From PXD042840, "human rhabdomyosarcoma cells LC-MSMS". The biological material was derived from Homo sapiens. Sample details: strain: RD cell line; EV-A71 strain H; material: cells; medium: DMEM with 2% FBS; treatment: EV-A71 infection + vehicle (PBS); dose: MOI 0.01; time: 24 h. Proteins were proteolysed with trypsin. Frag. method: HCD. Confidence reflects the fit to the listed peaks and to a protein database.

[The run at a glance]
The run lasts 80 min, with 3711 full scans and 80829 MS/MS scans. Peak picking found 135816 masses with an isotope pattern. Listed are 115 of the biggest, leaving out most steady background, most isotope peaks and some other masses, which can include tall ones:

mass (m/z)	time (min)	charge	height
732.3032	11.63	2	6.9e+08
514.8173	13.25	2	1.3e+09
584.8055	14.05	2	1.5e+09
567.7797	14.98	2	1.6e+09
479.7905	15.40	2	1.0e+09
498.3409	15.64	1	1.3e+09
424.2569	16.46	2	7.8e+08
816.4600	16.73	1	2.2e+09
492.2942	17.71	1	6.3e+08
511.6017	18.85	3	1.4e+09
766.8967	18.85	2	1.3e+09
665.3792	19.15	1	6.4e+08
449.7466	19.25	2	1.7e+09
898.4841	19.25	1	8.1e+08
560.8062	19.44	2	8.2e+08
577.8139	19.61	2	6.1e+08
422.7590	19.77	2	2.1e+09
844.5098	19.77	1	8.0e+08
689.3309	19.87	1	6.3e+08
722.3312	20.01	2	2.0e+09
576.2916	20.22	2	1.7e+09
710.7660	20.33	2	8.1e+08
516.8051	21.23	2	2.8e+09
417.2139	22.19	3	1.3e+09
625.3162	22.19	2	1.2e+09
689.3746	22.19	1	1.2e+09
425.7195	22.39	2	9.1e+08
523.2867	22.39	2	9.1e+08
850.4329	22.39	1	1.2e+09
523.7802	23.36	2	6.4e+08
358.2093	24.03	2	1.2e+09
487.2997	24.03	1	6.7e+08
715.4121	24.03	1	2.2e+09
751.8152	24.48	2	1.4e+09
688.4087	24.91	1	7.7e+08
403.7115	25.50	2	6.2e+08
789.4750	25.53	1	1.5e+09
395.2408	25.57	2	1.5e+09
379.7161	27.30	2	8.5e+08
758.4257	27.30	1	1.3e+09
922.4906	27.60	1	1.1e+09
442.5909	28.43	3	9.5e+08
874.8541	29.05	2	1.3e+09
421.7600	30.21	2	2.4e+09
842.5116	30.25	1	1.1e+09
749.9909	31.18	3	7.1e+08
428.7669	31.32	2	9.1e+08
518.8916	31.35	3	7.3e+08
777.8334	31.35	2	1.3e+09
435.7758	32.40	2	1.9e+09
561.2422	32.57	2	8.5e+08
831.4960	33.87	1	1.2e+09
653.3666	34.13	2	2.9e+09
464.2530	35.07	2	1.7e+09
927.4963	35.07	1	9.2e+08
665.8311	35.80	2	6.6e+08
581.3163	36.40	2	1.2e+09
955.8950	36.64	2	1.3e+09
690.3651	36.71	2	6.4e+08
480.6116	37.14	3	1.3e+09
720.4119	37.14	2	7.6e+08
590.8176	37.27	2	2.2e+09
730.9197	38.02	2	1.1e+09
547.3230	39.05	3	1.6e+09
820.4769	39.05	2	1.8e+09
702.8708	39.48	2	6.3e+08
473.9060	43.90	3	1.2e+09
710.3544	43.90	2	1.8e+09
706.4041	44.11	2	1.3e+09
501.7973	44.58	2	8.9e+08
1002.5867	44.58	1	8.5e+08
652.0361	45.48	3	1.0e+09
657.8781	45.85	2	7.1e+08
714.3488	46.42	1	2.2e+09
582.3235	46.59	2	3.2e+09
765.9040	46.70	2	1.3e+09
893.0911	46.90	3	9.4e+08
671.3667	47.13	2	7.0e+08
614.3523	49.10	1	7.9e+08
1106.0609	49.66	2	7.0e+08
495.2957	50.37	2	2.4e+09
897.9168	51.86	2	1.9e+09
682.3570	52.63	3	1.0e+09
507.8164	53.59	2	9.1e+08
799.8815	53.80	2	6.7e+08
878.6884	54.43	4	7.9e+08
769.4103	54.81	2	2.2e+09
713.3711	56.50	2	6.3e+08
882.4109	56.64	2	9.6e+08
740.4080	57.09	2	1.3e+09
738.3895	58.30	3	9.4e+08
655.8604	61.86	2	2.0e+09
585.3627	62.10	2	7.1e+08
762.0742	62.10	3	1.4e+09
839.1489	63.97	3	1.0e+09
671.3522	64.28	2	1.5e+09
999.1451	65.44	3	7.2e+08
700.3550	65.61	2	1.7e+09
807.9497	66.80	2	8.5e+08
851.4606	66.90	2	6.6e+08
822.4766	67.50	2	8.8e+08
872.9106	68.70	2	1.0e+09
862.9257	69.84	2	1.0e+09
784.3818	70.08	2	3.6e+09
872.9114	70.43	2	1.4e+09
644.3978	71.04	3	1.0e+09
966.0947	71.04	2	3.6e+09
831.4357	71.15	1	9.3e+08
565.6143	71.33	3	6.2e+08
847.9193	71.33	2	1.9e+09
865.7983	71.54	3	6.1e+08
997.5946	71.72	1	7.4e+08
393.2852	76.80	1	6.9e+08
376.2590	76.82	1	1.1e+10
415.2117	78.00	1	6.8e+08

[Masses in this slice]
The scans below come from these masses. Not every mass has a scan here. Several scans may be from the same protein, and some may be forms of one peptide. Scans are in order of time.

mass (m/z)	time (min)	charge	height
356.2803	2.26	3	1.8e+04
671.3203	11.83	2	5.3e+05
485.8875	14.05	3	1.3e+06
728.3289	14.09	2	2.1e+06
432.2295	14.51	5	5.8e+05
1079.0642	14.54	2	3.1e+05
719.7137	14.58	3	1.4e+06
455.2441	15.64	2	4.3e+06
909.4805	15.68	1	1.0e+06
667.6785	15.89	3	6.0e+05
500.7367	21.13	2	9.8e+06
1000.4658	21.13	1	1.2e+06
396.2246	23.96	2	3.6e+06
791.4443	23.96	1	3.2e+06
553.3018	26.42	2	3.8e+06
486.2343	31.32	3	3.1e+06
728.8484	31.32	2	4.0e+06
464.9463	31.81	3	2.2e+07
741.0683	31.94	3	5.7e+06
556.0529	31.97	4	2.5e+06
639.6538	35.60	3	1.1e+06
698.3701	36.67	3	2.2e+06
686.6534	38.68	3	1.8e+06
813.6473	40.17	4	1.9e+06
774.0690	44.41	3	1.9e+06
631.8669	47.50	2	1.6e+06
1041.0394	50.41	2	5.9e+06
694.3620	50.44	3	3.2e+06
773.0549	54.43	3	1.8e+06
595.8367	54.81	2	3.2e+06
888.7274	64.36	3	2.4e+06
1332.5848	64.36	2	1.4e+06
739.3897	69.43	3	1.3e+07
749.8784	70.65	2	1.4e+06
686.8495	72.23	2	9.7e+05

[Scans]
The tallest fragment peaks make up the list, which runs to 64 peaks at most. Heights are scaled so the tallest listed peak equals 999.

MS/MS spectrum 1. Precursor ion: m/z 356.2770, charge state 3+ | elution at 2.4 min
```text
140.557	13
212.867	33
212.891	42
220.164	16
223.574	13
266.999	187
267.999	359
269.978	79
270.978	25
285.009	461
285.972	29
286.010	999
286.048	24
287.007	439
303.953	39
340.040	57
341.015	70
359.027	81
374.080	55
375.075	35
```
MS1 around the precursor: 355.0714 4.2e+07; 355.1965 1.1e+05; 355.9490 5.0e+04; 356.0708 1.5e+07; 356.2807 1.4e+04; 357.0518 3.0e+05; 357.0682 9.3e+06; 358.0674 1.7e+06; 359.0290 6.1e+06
Peak identities: no assignments
Match: unidentified

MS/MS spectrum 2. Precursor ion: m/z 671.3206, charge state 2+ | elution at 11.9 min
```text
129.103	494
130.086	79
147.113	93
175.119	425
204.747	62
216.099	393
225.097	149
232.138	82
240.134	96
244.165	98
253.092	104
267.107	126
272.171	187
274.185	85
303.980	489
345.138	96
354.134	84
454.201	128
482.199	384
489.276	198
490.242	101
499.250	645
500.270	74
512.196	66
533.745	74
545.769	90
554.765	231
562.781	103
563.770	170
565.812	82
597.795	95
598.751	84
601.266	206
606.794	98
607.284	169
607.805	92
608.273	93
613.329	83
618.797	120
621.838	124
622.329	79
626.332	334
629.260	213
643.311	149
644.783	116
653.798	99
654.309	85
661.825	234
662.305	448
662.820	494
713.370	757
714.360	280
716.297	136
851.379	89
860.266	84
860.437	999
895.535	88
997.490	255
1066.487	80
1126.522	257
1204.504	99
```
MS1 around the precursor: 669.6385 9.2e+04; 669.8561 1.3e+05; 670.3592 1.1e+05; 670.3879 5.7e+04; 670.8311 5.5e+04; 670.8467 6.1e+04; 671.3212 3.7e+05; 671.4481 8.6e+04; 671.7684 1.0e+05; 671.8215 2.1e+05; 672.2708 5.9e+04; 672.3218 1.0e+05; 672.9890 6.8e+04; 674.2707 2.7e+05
Peak identities: y1 (175.119), b2 (216.099), int. SH (225.097), int. EH (267.107), y2 (274.185), b3 (345.138), a4 (454.201), b4 (482.199), y4 (489.276), y8-18(2+) (490.242), y8(2+) (499.250), y9-18(2+) (554.765), y9(2+) (563.770), a5 (601.266), y10-18(2+) (618.797), y5 (626.332), b5 (629.260), prec-18(2+) (662.305), y6 (713.370), b6 (716.297), y7 (860.437), y8 (997.490), y9 (1126.522)
Match: SQEHFSHNTVR (secure)
Source protein: Serine/threonine-protein phosphatase 2B catalytic subunit beta isoform (PPP3CB, P16298)

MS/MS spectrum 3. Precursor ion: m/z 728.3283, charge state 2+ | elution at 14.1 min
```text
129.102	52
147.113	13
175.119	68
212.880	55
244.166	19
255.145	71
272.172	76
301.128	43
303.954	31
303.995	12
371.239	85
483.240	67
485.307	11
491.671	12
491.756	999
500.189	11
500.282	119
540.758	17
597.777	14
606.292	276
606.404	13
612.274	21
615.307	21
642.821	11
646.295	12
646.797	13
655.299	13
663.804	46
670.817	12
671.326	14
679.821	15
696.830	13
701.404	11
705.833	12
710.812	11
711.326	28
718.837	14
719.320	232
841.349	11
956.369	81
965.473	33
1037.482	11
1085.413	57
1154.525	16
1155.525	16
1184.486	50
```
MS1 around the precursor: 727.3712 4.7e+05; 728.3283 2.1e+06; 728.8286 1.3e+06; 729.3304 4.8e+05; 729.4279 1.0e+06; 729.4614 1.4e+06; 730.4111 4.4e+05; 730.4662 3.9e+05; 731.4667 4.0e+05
Peak identities: y1 (175.119), y2-17 (255.145), y2 (272.172), y3 (371.239), y8-17(2+) (483.240), y8(2+) (491.756), y4 (500.282), y9-17(2+) (540.758), y10-17(2+) (597.777), y10(2+) (606.292), int. PNRDE (612.274), y5 (615.307), y11(2+) (663.804), prec-18(2+) (719.320), b7 (841.349), b8 (956.369), y8-17 (965.473), b9 (1085.413), b10 (1184.486)
Match: EDNDPNRDEVPR (secure)
Source protein: Uncharacterized protein CXorf49 (CXorf49, A8MYA2)

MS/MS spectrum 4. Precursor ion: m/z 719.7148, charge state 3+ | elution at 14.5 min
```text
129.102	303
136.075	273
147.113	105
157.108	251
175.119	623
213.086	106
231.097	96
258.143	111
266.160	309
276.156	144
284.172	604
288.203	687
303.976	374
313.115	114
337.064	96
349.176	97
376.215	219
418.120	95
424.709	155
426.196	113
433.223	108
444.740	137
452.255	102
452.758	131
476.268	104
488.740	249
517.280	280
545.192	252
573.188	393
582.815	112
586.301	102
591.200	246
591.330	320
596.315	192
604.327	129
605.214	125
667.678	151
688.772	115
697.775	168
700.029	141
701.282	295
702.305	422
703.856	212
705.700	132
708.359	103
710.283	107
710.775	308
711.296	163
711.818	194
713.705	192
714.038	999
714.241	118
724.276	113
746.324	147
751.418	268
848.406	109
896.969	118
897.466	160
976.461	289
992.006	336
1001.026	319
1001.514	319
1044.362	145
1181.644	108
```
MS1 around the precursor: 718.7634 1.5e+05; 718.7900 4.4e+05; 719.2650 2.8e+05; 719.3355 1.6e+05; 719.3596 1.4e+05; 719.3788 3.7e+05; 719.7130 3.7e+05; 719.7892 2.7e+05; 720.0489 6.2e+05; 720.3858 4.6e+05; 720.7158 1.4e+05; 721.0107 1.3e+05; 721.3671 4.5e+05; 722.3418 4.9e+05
Peak identities: y1-18 (157.108), y1 (175.119), b2-18 (276.156), y6(2+) (376.215), b8(2+) (424.709), y7(2+) (444.740), b9(2+) (488.740), y10-17(2+) (582.815), y10(2+) (591.330), y18(3+) (667.678), b13(2+) (703.856), prec-18(3+) (713.705), prec-17(3+) (714.038), y6 (751.418), b8 (848.406), y16(2+) (896.969), y16(2+)+i (897.466), b9 (976.461), b18(2+) (992.006), y18(2+) (1001.026), y10 (1181.644)
Match: RHAPSGNQQPPVHPPRPER (probable)
Source protein: Uncharacterized protein CXorf49 (CXorf49, A8MYA2)

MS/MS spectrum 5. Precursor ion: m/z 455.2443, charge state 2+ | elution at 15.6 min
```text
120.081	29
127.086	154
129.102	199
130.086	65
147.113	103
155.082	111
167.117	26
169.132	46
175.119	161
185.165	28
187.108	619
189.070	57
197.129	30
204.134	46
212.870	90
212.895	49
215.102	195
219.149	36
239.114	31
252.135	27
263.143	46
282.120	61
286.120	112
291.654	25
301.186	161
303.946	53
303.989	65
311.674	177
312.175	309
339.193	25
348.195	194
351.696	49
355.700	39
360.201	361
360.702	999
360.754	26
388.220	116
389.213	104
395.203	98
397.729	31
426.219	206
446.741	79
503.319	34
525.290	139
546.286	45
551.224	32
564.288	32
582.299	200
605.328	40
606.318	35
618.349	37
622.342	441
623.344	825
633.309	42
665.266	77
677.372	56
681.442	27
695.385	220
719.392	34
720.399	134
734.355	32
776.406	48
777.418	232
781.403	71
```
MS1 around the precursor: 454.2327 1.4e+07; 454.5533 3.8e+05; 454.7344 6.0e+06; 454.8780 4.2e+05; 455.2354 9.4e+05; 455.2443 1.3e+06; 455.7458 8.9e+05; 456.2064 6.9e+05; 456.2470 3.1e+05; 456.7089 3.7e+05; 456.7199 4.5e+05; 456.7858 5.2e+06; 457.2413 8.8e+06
Peak identities: y1-18 (129.102), y1-17 (130.086), y1 (147.113), a2 (187.108), y2 (204.134), b2 (215.102), y5(2+) (263.143), int. GHS (282.120), y6(2+) (291.654), y3 (301.186), y7-18(2+) (339.193), y7(2+) (348.195), y4 (388.220), y8-17(2+) (389.213), int. LGHS (395.203), y8(2+) (397.729), y6-18 (564.288), y6 (582.299), y7-18 (677.372), y7 (695.385), y8-17 (777.418)
Match: DVLGHSPGK (secure)
Source protein: Uncharacterized protein CXorf49 (CXorf49, A8MYA2)
Apparently also in the isolation window: MGPPVGGHR, 2+, precursor 454.23. Ions: y1 (175.119), b2 (189.070), b3 (286.120), y2 (312.175), y4 (426.219), y5 (525.290), y6 (622.342), y7 (719.392)

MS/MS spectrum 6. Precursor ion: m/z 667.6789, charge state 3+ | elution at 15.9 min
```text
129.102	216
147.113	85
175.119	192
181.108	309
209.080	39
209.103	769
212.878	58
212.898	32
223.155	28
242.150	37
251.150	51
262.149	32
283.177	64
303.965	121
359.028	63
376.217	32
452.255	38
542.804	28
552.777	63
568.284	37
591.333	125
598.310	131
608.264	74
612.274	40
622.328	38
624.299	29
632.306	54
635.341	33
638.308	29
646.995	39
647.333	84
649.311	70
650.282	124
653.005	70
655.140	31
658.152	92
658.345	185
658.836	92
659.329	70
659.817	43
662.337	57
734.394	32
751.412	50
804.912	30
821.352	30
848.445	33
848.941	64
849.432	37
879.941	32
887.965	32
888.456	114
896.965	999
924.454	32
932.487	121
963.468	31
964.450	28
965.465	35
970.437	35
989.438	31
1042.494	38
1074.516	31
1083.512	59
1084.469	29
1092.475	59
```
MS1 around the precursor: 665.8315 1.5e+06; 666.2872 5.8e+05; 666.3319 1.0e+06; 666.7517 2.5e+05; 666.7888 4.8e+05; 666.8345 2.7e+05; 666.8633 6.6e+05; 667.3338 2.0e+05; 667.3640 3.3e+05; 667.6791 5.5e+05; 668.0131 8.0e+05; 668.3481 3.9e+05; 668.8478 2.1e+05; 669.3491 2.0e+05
Against scan 4, this peptide measures about 156.11 Da lighter. The peaks in common include that scan's y1, y6, y6(2+), y10(2+) and y16(2+).
Peak identities: y1 (175.119), a2 (181.108), b2 (209.103), y6(2+) (376.217), y9(2+) (542.804), y10(2+) (591.333), y16(3+) (598.310), int. PSGNQQ (612.274), y6-17 (734.394), y6 (751.412), y14(2+) (804.912), y15(2+) (848.445), y15(2+)+i (848.941), b16(2+) (849.432), y16-18(2+) (887.965), y16-17(2+) (888.456), y16(2+) (896.965), y17(2+) (932.487)
Match: HAPSGNQQPPVHPPRPER (secure)
Source protein: Uncharacterized protein CXorf49 (CXorf49, A8MYA2)

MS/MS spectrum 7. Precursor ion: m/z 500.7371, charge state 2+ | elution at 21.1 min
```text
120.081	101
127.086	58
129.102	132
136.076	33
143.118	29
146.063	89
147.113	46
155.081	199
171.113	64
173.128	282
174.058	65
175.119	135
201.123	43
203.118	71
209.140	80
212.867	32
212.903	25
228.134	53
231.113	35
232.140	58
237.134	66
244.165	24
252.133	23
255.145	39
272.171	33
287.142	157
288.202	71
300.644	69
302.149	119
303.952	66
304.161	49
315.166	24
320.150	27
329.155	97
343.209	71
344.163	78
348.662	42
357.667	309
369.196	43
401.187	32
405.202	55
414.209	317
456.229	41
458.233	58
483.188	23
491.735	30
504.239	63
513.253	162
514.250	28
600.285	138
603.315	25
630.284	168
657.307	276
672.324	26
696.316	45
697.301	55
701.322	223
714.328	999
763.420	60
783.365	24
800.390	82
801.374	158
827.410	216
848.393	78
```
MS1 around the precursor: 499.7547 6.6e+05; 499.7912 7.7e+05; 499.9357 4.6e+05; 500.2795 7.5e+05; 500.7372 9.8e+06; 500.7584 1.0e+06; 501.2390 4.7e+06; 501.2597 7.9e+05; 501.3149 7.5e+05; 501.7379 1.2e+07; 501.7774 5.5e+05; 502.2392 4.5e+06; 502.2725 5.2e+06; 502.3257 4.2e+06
Peak identities: int. LG-28 (143.118), a1 (146.063), int. LG (171.113), b1 (174.058), y1 (175.119), int. LGG (228.134), y2 (232.140), b2 (287.142), y6(2+) (300.644), int. LGGS (315.166), y7-18(2+) (320.150), y7(2+) (329.155), b3 (344.163), y8-18(2+) (348.662), y8(2+) (357.667), y3 (369.196), b4 (401.187), y9-18(2+) (405.202), y9(2+) (414.209), y4 (456.229), prec-18(2+) (491.735), y5 (513.253), y6 (600.285), y7 (657.307), y8-18 (696.316), y8-17 (697.301), y8 (714.328), y9 (827.410)
Match: [+42.0106]-MLGGSGSHGR (secure)
Source protein: Isoform 3 of Caldesmon (CALD1, Q05682-3)

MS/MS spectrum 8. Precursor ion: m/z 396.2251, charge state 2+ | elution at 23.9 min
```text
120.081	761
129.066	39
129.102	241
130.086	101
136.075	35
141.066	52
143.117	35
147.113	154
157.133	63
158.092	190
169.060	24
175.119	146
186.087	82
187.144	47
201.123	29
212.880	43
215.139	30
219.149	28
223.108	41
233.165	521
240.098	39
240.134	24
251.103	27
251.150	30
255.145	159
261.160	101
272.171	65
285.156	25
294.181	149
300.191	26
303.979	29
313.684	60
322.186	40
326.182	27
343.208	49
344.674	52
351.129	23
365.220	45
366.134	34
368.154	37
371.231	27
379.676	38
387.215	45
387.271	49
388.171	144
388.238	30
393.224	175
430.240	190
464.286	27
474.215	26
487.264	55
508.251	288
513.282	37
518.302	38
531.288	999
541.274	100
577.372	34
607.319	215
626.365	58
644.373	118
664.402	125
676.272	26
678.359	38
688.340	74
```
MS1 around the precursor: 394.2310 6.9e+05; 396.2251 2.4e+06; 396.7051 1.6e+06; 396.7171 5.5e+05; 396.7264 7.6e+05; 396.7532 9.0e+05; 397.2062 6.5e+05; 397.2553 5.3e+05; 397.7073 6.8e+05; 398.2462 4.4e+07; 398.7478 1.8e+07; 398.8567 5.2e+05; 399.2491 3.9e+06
Peak identities: imm. F (120.081), y1-17 (158.092), y1 (175.119), int. LT-28 (187.144), int. LT (215.139), a2 (233.165), y2-17 (255.145), b2 (261.160), y2 (272.171), y6-18(2+) (313.684), y3-17 (326.182), y3 (343.208), prec-18(2+) (387.215), y4 (430.240), y5-18 (513.282), y5 (531.288), y6-18 (626.365), y6 (644.373)
Match: FLTSAPR (secure)
Source protein: Uncharacterized protein CXorf49 (CXorf49, A8MYA2)

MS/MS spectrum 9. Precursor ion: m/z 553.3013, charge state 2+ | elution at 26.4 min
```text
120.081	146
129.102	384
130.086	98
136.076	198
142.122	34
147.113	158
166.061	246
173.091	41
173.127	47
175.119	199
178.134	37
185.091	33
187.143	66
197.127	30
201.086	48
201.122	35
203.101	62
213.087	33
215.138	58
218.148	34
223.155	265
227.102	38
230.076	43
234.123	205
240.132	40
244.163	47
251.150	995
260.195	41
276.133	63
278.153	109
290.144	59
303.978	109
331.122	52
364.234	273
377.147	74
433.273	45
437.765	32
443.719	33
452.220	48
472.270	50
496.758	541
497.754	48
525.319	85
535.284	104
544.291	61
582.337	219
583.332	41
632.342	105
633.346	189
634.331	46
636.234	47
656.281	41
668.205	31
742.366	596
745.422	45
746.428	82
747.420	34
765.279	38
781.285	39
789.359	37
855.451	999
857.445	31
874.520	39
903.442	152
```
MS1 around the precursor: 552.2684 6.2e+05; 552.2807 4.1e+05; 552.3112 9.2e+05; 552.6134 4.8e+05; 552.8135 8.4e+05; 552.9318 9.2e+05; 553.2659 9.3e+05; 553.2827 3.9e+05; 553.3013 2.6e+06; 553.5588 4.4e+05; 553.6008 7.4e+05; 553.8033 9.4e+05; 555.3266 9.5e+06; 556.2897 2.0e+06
Peak identities: y1 (175.119), int. PV (197.127), a2 (223.155), b2 (251.150), b3 (364.234), y9(2+) (496.758), y5 (525.319), prec-18(2+) (544.291), y6 (582.337), y7 (742.366), y8 (855.451)
Match: LHLC[+57.0215]GPGPVR (secure)
Source protein: Uncharacterized protein CXorf49 (CXorf49, A8MYA2)

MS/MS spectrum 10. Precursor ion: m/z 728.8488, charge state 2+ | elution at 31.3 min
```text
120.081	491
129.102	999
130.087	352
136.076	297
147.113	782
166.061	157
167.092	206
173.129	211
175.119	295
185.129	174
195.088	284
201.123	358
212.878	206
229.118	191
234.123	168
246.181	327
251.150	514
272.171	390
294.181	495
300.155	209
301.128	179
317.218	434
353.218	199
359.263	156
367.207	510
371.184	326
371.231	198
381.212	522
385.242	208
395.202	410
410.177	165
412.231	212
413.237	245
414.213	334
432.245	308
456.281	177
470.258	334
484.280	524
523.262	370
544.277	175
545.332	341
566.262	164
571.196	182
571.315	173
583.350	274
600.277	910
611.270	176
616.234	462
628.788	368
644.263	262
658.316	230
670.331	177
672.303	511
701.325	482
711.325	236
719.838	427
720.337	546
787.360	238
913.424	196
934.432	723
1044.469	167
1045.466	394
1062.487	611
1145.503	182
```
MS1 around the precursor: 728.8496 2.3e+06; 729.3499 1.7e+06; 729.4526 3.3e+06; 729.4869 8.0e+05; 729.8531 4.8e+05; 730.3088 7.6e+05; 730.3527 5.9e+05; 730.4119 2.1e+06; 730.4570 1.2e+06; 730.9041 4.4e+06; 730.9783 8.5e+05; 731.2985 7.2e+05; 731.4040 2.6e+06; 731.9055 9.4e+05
Peak identities: imm. F (120.081), y1-18 (129.102), y1-17 (130.087), imm. Y (136.076), y1 (147.113), int. GH-28 (167.092), a2 (173.129), int. GH (195.088), b2 (201.123), y2 (294.181), a4 (367.207), y3 (381.212), b4 (395.202), int. SGHQ (410.177), b5 (523.262), y4 (544.277), y9(2+) (600.277), y10(2+) (628.788), y5 (658.316), b6 (670.331), y11(2+) (672.303), prec-18(2+) (719.838), prec-17(2+) (720.337), y6 (787.360), b8 (913.424), y7 (934.432), y8-18 (1044.469), y8-17 (1045.466), y8 (1062.487), b10-18 (1145.503)
Match: LSGHQFENYSFK (secure)
Source protein: Insulin-like growth factor 2 mRNA-binding protein 2 (IGF2BP2, Q9Y6M1)

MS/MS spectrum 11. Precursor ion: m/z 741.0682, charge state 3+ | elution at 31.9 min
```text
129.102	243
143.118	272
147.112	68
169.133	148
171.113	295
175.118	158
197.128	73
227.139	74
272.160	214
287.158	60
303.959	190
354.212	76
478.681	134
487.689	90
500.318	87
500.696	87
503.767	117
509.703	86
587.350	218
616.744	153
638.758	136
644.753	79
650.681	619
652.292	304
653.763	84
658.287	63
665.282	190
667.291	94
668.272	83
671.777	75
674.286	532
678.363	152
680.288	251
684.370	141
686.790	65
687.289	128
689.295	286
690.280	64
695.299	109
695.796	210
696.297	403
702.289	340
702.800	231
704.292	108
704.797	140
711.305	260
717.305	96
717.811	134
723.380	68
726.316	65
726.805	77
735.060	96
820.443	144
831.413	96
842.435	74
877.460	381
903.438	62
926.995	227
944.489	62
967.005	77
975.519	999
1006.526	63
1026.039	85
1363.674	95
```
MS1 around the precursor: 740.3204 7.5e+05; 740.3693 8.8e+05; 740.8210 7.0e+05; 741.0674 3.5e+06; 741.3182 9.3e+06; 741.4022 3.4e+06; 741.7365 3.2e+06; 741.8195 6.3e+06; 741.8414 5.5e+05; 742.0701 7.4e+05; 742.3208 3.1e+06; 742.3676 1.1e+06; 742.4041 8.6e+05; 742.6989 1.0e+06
Peak identities: y1-18 (129.102), a2 (143.118), y1 (147.112), b2 (171.113), b3 (272.160), int. PQK (354.212), y4 (500.318), y5 (587.350), y18(3+) (650.681), y6-18 (684.370), prec-18(3+) (735.060), y7 (831.413), y16(2+) (877.460), y17(2+) (926.995), y8 (944.489), y18-17(2+) (967.005), y18(2+) (975.519), y19(2+) (1026.039)
Match: GLTPVAERPAVGELEDSPQKK (probable)
Source protein: Uncharacterized protein CXorf49 (CXorf49, A8MYA2)

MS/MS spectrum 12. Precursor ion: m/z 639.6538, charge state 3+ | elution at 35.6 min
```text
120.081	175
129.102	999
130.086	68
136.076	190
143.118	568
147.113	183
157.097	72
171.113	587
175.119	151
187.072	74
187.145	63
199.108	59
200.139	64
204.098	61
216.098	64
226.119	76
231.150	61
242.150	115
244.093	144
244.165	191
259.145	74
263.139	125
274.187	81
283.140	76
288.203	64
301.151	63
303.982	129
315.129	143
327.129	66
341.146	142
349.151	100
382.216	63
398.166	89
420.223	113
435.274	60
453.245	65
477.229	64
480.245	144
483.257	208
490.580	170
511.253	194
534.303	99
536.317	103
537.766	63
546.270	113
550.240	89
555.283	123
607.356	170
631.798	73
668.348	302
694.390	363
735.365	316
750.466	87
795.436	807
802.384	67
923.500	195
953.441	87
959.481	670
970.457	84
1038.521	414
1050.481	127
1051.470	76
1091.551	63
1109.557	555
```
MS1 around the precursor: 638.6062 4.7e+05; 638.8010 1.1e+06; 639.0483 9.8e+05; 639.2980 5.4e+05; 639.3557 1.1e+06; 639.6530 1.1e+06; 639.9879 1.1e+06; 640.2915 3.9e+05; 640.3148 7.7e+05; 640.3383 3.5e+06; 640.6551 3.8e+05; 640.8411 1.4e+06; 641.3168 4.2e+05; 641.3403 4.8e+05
Peak identities: imm. F (120.081), a2 (129.102), b2 (157.097), y1 (175.119), b3-18 (226.119), int. GAD (244.093), b4-18 (283.140), b4 (301.151), int. PGAD (341.146), int. PGADG (398.166), y10(2+) (480.245), int. PGADGI (511.253), y7 (668.348), y16(2+) (735.365), y10 (959.481)
Match: GVSGFPGADGIPGHPGQGGPR (probable)
Source protein: Collagen alpha-2(IV) chain (COL4A2, P08572)

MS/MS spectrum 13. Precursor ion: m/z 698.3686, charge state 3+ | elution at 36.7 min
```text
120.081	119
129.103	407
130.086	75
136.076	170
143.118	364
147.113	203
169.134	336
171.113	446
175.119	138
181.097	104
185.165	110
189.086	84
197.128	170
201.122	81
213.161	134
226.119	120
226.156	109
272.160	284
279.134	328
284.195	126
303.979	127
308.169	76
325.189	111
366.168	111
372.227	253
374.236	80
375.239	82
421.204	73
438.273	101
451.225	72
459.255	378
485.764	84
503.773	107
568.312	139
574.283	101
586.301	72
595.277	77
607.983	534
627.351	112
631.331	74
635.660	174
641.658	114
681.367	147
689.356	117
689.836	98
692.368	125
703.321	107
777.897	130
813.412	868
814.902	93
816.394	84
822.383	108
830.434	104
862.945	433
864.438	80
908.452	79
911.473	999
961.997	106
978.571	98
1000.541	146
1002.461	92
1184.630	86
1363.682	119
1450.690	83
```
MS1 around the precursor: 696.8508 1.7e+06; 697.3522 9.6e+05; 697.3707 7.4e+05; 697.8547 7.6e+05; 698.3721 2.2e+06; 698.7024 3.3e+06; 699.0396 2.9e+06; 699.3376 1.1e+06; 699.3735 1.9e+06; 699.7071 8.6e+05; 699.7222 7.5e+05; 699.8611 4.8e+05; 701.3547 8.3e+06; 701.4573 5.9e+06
Against scan 11, this peptide measures about 128.10 Da lighter. Recurring here: that scan's b2, b3 and y1. Moved by the same mass, divided by the ion's charge: that scan's y4 to 372.227 (y3 here), y5 to 459.255 (y4 here), y7 to 703.321 (y6 here), y16(2+) to 813.412 (y15(2+) here), y17(2+) to 862.945 (y16(2+) here).
Peak identities: y1-18 (129.103), y1-17 (130.086), a2 (143.118), y1 (147.113), int. PV-28 (169.134), b2 (171.113), int. PV (197.128), int. PQ (226.119), b3 (272.160), y5-17(2+) (279.134), int. PAVG (325.189), y3 (372.227), y4 (459.255), y5 (574.283), y17(3+) (607.983), prec-18(3+) (692.368), y6 (703.321), y14(2+) (777.897), y15(2+) (813.412), y16(2+) (862.945), y17(2+) (911.473), y18(2+) (961.997), y9 (1002.461)
Match: GLTPVAERPAVGELEDSPQK (secure)
Source protein: Uncharacterized protein CXorf49 (CXorf49, A8MYA2)

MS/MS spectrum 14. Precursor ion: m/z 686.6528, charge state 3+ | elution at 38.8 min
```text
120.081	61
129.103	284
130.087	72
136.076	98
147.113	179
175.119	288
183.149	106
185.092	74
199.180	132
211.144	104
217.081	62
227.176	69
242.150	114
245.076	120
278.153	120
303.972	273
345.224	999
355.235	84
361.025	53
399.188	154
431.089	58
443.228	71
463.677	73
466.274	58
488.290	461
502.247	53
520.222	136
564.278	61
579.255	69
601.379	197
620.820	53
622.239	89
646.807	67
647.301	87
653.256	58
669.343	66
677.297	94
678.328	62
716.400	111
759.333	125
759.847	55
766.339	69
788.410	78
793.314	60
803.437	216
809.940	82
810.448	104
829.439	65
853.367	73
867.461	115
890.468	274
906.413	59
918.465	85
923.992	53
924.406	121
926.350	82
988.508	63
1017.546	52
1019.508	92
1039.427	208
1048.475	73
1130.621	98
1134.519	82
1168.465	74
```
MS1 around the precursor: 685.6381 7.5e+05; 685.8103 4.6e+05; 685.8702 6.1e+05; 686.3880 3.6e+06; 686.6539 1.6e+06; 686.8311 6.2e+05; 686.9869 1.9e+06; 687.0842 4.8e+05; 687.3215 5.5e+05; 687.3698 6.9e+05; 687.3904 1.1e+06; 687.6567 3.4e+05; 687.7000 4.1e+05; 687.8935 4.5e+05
Peak identities: y1-18 (129.103), y1-17 (130.087), y1 (147.113), a2 (183.149), b2 (211.144), y2 (278.153), y4 (488.290), b10(2+) (520.222), b5 (564.278), y5 (601.379), y12(2+) (646.807), int. PTHDSD (653.256), y6 (716.400), b7 (766.339), y7 (803.437), b8 (853.367), y8 (890.468), b9 (924.406), y9 (1019.508), b10 (1039.427), b11 (1168.465)
Match: LPTHDSDSADESSDLPLMK (secure)
Source protein: Uncharacterized protein CXorf49 (CXorf49, A8MYA2)

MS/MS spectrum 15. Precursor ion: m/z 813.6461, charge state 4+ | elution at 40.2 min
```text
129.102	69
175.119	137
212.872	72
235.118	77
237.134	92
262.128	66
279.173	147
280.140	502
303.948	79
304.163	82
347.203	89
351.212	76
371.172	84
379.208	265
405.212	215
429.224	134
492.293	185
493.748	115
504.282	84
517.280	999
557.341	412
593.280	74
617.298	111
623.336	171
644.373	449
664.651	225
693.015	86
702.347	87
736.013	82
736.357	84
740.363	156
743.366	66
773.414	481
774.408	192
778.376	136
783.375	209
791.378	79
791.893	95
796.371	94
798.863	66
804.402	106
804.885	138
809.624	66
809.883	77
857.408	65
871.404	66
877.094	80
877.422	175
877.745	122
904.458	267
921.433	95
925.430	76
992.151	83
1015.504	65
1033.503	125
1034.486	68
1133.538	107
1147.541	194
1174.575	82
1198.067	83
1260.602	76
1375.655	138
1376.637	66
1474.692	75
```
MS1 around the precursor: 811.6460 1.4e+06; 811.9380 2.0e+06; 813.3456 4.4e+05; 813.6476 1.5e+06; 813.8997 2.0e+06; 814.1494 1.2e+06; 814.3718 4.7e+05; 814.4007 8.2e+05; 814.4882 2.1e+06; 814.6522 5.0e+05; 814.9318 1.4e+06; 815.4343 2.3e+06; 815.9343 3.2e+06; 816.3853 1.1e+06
Peak identities: y1 (175.119), int. PH (235.118), int. HV (237.134), b3-18 (262.128), y5(2+) (279.173), b3 (280.140), y3 (347.203), a4 (351.212), b4 (379.208), b8(2+) (429.224), b5 (492.293), b9(2+) (493.748), y5 (557.341), b16(3+) (593.280), y16(3+) (617.298), b6 (623.336), y6 (644.373), b18(3+) (664.651), b19(3+) (702.347), b20(3+) (740.363), y7 (773.414), b21(3+) (783.375), y23(3+) (877.094), y23(3+)+i (877.422), y8 (904.458), y9 (1033.503), y20(2+) (1133.538), y10 (1147.541), b11 (1174.575), y21(2+) (1198.067), y12 (1375.655)
Match: AAHVLMPHESTVEHTHVDINEMESPLATR (secure)
Source protein: Cytosolic purine 5'-nucleotidase (NT5C2, P49902)

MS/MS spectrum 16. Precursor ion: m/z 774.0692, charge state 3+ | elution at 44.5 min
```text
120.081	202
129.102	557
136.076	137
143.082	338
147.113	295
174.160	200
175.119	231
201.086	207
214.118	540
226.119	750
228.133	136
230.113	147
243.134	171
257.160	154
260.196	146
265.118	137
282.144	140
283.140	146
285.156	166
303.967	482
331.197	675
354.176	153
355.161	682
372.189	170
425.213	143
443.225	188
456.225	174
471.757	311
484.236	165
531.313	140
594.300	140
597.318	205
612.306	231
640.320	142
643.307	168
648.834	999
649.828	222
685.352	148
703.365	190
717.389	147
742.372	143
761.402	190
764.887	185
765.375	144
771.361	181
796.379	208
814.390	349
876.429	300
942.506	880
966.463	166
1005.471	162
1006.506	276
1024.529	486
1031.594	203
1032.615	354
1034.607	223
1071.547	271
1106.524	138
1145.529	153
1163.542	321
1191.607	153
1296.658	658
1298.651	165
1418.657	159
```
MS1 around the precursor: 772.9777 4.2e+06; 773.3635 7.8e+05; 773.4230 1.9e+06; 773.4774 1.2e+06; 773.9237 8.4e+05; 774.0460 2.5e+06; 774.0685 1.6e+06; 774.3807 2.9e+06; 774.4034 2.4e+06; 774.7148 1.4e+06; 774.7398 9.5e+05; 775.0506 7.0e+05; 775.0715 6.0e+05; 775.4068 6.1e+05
Peak identities: y1-18 (129.102), y1 (147.113), b2 (201.086), b3-18 (282.144), y3 (331.197), int. PQE (355.161), b8(2+) (456.225), y8(2+) (471.757), int. KEEP (484.236), y5 (531.313), y11-17(2+) (640.320), y11(2+) (648.834), b6 (685.352), y6 (717.389), b7-18 (796.379), b7 (814.390), y8 (942.506), b9-18 (1006.506), b9 (1024.529), y9 (1071.547), y11 (1296.658)
Match: EAVQKEEPIPQEPQWSLPSK (secure)
Source protein: MAP7 domain-containing protein 1 (MAP7D1, Q3KQU3)
Apparently also in the isolation window: AAAASAAEAGIATTGTEDSDDALLK, 3+, precursor 774.05. Ions: b2 (143.082), b3 (214.118), y2 (260.196), b4 (285.156), b5 (372.189), b6 (443.225), b8 (643.307), y7 (761.402), b10 (771.361), y8 (876.429), y9 (1005.471), y10 (1106.524), y11 (1163.542)

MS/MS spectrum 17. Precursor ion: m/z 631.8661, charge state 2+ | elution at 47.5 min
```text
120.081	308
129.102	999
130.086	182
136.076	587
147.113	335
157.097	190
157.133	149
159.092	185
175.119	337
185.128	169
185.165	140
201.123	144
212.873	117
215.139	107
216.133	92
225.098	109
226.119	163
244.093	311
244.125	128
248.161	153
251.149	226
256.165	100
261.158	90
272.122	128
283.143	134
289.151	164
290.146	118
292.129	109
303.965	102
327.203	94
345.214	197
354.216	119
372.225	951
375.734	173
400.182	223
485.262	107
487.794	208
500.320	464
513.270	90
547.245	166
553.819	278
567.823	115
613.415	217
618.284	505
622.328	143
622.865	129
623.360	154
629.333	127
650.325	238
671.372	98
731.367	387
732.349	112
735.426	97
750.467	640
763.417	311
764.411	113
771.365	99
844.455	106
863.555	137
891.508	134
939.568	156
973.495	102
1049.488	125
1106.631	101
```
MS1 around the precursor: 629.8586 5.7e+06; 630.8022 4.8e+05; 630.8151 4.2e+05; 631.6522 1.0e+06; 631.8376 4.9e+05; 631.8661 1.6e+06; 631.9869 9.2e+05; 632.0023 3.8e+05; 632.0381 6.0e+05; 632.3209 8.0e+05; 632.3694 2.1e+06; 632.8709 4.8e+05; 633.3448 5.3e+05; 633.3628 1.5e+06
Peak identities: a2 (129.102), y1-17 (130.086), y1 (147.113), b2 (157.097), y2-17 (201.123), int. PGA (226.119), int. DQ (244.093), a3 (244.125), int. IH (251.149), b3 (272.122), y4-18 (354.216), y4 (372.225), y7(2+) (375.734), b4 (400.182), y9-17(2+) (487.794), y5 (500.320), b5 (513.270), y10(2+) (553.819), a6 (622.328), prec-18(2+) (622.865), prec-17(2+) (623.360), b6 (650.325), y7 (750.467), b7 (763.417), y8 (863.555), b8 (891.508), y10 (1106.631)
Match: GVDQIHIKPGAK (secure)
Source protein: rRNA 2'-O-methyltransferase fibrillarin (FBL, P22087)

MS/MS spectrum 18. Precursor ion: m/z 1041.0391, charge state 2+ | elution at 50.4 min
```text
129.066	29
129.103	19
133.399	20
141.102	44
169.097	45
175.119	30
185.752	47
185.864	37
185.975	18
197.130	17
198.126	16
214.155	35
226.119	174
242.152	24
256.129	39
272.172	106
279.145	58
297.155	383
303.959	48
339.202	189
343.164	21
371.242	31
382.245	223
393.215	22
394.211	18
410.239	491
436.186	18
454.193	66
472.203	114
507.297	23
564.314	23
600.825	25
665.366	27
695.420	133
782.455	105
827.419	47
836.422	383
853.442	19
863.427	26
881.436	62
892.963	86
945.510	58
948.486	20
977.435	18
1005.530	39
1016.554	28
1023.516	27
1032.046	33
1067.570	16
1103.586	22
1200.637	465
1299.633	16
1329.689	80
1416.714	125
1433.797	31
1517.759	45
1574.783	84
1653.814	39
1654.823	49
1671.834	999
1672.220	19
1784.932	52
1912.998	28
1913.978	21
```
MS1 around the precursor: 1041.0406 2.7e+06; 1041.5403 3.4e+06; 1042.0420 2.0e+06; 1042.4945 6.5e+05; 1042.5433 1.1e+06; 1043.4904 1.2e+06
Peak identities: a2 (141.102), b2 (169.097), y1 (175.119), int. VP (197.130), int. PQ-28 (198.126), int. QL-28 (214.155), int. PQ (226.119), int. QL (242.152), int. PGT (256.129), y2 (272.172), b3-18 (279.145), b3 (297.155), int. PQL (339.202), int. PGTS (343.164), y3 (371.242), a4 (382.245), b4-17 (393.215), b4 (410.239), int. PGTSE (472.203), b5 (507.297), b6 (564.314), y12(2+) (600.825), b7 (665.366), y7 (695.420), y8 (782.455), y17-18(2+) (827.419), y17(2+) (836.422), a9 (853.442), b9-18 (863.427), b9 (881.436), y18(2+) (892.963), y9 (945.510), y19-17(2+) (948.486), y20(2+) (1005.530), y10 (1016.554), prec-18(2+) (1032.046), y11 (1103.586), y12 (1200.637), b13 (1299.633), y13 (1329.689), y14 (1416.714), y15 (1517.759), y16 (1574.783), y17-18 (1653.814), y17-17 (1654.823), y17 (1671.834), y18 (1784.932), y19 (1912.998)
Match: APQLPGTSEPSAYSPGGLVPR (secure)
Source protein: Uncharacterized protein CXorf49 (CXorf49, A8MYA2)

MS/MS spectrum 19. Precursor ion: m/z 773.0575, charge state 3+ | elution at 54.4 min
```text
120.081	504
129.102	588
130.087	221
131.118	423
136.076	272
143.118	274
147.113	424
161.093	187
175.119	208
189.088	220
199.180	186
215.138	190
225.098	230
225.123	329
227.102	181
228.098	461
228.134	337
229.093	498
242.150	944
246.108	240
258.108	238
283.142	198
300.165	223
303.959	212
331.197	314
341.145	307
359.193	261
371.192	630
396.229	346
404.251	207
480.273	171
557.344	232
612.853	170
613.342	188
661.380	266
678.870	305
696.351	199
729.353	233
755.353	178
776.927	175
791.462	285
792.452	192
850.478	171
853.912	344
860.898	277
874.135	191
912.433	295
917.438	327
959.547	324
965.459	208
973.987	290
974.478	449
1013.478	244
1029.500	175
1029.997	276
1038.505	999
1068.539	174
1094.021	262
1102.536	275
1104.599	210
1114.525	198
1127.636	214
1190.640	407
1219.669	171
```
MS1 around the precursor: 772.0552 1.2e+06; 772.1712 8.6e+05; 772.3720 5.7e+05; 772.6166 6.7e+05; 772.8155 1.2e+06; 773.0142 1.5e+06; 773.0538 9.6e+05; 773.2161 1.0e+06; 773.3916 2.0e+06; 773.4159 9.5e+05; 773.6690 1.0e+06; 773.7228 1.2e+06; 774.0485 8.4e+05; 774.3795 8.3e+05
Peak identities: y1-18 (129.102), y1-17 (130.087), imm. Y (136.076), y1 (147.113), b2-17 (225.123), b2 (242.150), b3 (371.192), y3 (404.251), y5 (696.351), y14(2+) (860.898), y7 (912.433), y15(2+) (917.438), y16-17(2+) (965.459), y16(2+) (973.987), y8 (1013.478), y17-18(2+) (1029.500), y17-17(2+) (1029.997), y17(2+) (1038.505), y18-17(2+) (1094.021), y18(2+) (1102.536), y9 (1114.525)
Match: IQEIIEQLDVTTSEYEKEK plus a sodium ion in place of a proton (+21.982 Da), site not determined (probable)
Source protein: 60 kDa heat shock protein, mitochondrial (HSPD1, P10809)

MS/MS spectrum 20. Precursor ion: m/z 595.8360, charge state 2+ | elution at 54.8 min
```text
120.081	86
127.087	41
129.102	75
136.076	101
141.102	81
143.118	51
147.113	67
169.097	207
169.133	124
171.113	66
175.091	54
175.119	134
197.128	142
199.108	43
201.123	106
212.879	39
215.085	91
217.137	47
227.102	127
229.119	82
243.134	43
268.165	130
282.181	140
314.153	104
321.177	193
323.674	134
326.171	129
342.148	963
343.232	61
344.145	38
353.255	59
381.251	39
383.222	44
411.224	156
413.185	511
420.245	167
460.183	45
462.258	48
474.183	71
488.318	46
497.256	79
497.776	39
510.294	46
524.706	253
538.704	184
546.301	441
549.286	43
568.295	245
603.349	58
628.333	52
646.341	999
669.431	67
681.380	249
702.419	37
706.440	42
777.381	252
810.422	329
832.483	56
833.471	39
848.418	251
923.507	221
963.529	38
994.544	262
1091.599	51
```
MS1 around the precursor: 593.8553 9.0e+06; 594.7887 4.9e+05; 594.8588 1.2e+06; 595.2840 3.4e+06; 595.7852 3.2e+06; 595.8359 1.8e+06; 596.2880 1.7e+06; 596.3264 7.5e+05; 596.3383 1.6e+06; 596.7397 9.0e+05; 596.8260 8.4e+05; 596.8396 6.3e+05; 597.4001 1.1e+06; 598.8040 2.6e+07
Peak identities: a2 (169.133), y1 (175.119), b2 (197.128), b3 (268.165), int. PAL (282.181), a4 (353.255), b4 (381.251), int. PALE (411.224), y8(2+) (462.258), y4 (497.256), y9(2+) (497.776), b5 (510.294), y10(2+) (546.301), y5 (568.295), y6 (681.380), y7 (810.422), y8 (923.507), y9 (994.544), y10 (1091.599)
Match: VPALEIANAHR (secure)
Source protein: 60 kDa heat shock protein, mitochondrial (HSPD1, P10809)

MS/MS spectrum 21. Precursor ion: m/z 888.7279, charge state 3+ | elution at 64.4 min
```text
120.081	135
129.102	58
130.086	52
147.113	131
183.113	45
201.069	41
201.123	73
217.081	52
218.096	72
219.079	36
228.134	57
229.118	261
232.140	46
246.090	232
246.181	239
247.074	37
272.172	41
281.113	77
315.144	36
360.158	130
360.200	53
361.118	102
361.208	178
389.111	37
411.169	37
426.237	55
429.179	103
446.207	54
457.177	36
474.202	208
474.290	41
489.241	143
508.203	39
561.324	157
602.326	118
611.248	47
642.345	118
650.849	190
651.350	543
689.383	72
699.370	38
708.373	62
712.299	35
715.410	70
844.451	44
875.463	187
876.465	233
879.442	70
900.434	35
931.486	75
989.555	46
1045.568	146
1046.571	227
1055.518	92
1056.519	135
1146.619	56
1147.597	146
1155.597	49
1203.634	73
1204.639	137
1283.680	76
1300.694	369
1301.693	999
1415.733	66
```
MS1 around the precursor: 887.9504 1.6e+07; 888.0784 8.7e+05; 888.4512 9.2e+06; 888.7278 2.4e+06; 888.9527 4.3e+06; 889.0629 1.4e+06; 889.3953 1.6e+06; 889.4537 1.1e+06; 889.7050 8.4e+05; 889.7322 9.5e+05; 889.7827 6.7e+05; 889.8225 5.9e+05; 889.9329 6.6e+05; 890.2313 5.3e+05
Peak identities: imm. F (120.081), b2 (217.081), y2 (232.140), y3 (360.200), y4 (489.241), b5 (508.203), y5 (602.326), y6 (715.410), y7 (844.451), y8 (931.486)
Match: SESGFTDPEGFSFESESELIEQGR (probable)
Source protein: Uncharacterized protein CXorf49 (CXorf49, A8MYA2)
Apparently also in the isolation window: LDMNPGTGIWQSIDVK, 2+, precursor 887.45. Ions: y1 (147.113), b2 (229.118), y2 (246.181), b3 (360.158), y3 (361.208), b4 (474.202), y4 (474.290), y5 (561.324), y6 (689.383), y7 (875.463), y9 (1045.568), y10 (1146.619), y11 (1203.634), y12 (1300.694)

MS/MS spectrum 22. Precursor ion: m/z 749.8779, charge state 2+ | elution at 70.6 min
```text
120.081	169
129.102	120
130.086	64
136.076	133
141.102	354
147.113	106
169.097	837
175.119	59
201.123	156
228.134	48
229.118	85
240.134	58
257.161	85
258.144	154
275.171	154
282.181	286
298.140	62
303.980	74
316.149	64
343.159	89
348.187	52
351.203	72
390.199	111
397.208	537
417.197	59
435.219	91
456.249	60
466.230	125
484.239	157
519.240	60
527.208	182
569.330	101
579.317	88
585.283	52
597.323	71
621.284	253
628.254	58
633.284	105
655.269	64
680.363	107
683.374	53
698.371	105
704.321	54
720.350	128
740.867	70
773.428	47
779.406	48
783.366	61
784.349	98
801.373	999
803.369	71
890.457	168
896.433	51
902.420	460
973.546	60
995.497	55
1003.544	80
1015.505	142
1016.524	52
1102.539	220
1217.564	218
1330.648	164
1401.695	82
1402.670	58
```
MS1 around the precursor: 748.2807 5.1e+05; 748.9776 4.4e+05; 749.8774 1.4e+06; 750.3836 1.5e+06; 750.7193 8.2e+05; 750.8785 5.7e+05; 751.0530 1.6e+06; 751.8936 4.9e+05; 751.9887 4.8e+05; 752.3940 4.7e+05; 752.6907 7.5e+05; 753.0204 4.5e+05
Peak identities: y1-18 (129.102), y1-17 (130.086), a2 (141.102), y1 (147.113), b2 (169.097), int. SL (201.123), int. LD (229.118), y2-18 (257.161), y2-17 (258.144), y2 (275.171), b3 (282.181), int. LDS-18 (298.140), int. LDS (316.149), y3 (390.199), b4 (397.208), int. DSLT (417.197), b5-18 (466.230), b5 (484.239), y4 (519.240), int. PANED (527.208), a6 (569.330), b6-18 (579.317), b6 (597.323), y5 (633.284), int. PANEDQ (655.269), b7-18 (680.363), b7 (698.371), y6 (704.321), prec-18(2+) (740.867), y7-18 (783.366), y7-17 (784.349), y7 (801.373), y8 (902.420), y9 (1015.505), y10 (1102.539), y11 (1217.564), y12 (1330.648), y13 (1401.695)
Match: PALDSLTPANEDQK (secure)
Source protein: 60 kDa heat shock protein, mitochondrial (HSPD1, P10809)

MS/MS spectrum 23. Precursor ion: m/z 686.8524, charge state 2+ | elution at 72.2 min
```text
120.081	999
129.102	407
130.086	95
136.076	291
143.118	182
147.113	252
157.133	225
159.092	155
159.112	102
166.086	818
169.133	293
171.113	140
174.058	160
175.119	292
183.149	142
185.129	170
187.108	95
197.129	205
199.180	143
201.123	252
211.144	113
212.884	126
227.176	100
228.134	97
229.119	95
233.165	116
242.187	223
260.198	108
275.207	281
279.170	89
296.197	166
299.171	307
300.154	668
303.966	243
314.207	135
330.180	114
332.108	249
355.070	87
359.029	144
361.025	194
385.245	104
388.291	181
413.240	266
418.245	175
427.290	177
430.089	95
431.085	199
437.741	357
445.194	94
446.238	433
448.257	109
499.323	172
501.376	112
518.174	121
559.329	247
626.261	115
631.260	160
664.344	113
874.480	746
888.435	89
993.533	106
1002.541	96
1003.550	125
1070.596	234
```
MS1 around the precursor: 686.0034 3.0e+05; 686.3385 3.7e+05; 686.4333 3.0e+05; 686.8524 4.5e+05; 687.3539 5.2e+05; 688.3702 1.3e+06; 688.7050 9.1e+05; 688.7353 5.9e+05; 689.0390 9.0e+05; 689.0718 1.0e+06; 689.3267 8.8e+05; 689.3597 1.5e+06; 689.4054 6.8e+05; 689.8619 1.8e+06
Peak identities: imm. F (120.081), b1 (174.058), y1 (175.119), y7(2+) (437.741), y5 (664.344), y7 (874.480), y9 (1070.596)
Match: [+42.0106]-MEPVPLQDFVR (secure)
Source protein: Protein THEMIS2 (THEMIS2, Q5TEJ8)

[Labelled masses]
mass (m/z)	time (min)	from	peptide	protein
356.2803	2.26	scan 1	unknown	-
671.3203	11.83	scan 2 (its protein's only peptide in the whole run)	SQEHFSHNTVR	PPP3CB (rests on one peptide)
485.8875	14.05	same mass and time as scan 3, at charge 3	EDNDPNRDEVPR	CXorf49
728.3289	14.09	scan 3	EDNDPNRDEVPR	CXorf49
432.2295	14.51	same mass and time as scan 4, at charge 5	RHAPSGNQQPPVHPPRPER	CXorf49
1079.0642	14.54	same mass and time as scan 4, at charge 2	RHAPSGNQQPPVHPPRPER	CXorf49
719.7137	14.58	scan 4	RHAPSGNQQPPVHPPRPER	CXorf49
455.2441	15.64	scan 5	DVLGHSPGK	CXorf49
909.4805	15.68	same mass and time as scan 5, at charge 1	DVLGHSPGK	CXorf49
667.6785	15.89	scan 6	HAPSGNQQPPVHPPRPER	CXorf49
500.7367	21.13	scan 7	[+42.0106]-MLGGSGSHGR	CALD1
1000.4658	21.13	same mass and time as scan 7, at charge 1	[+42.0106]-MLGGSGSHGR	CALD1
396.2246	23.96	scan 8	FLTSAPR	CXorf49
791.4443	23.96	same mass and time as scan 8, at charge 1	FLTSAPR	CXorf49
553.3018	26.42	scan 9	LHLC[+57.0215]GPGPVR	CXorf49
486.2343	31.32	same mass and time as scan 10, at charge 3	LSGHQFENYSFK	IGF2BP2
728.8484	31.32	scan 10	LSGHQFENYSFK	IGF2BP2
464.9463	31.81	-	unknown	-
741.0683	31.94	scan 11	GLTPVAERPAVGELEDSPQKK	CXorf49
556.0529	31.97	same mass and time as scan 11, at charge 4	GLTPVAERPAVGELEDSPQKK	CXorf49
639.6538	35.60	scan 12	GVSGFPGADGIPGHPGQGGPR	COL4A2
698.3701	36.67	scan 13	GLTPVAERPAVGELEDSPQK	CXorf49
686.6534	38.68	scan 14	LPTHDSDSADESSDLPLMK	CXorf49
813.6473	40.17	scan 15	AAHVLMPHESTVEHTHVDINEMESPLATR	NT5C2
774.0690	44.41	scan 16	EAVQKEEPIPQEPQWSLPSK	MAP7D1
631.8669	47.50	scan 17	GVDQIHIKPGAK	FBL
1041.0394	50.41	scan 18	APQLPGTSEPSAYSPGGLVPR	CXorf49
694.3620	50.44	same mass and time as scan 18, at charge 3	APQLPGTSEPSAYSPGGLVPR	CXorf49
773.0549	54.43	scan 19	IQEIIEQLDVTTSEYEKEK plus a sodium ion in place of a proton (+21.982 Da), site not determined	HSPD1
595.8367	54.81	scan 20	VPALEIANAHR	HSPD1
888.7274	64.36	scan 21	SESGFTDPEGFSFESESELIEQGR	CXorf49
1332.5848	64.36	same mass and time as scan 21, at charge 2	SESGFTDPEGFSFESESELIEQGR	CXorf49
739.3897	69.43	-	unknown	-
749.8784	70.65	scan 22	PALDSLTPANEDQK	HSPD1
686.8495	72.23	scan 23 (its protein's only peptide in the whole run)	[+42.0106]-MEPVPLQDFVR	THEMIS2 (rests on one peptide)

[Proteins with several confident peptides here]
- Scans 3, 4, 5, 6, 8, 9, 11, 13, 14, 18 and 21: 11 peptides of Uncharacterized protein CXorf49 (CXorf49, A8MYA2). These scans cover residues 51-74, 143-151, 160-169, 199-217, 258-285, 395-406 and 435-474 of its 514 residues.
- Scans 19, 20 and 22: 3 peptides of 60 kDa heat shock protein, mitochondrial (HSPD1, P10809). These scans cover residues 258-268, 371-389 and 449-462 of its 573 residues.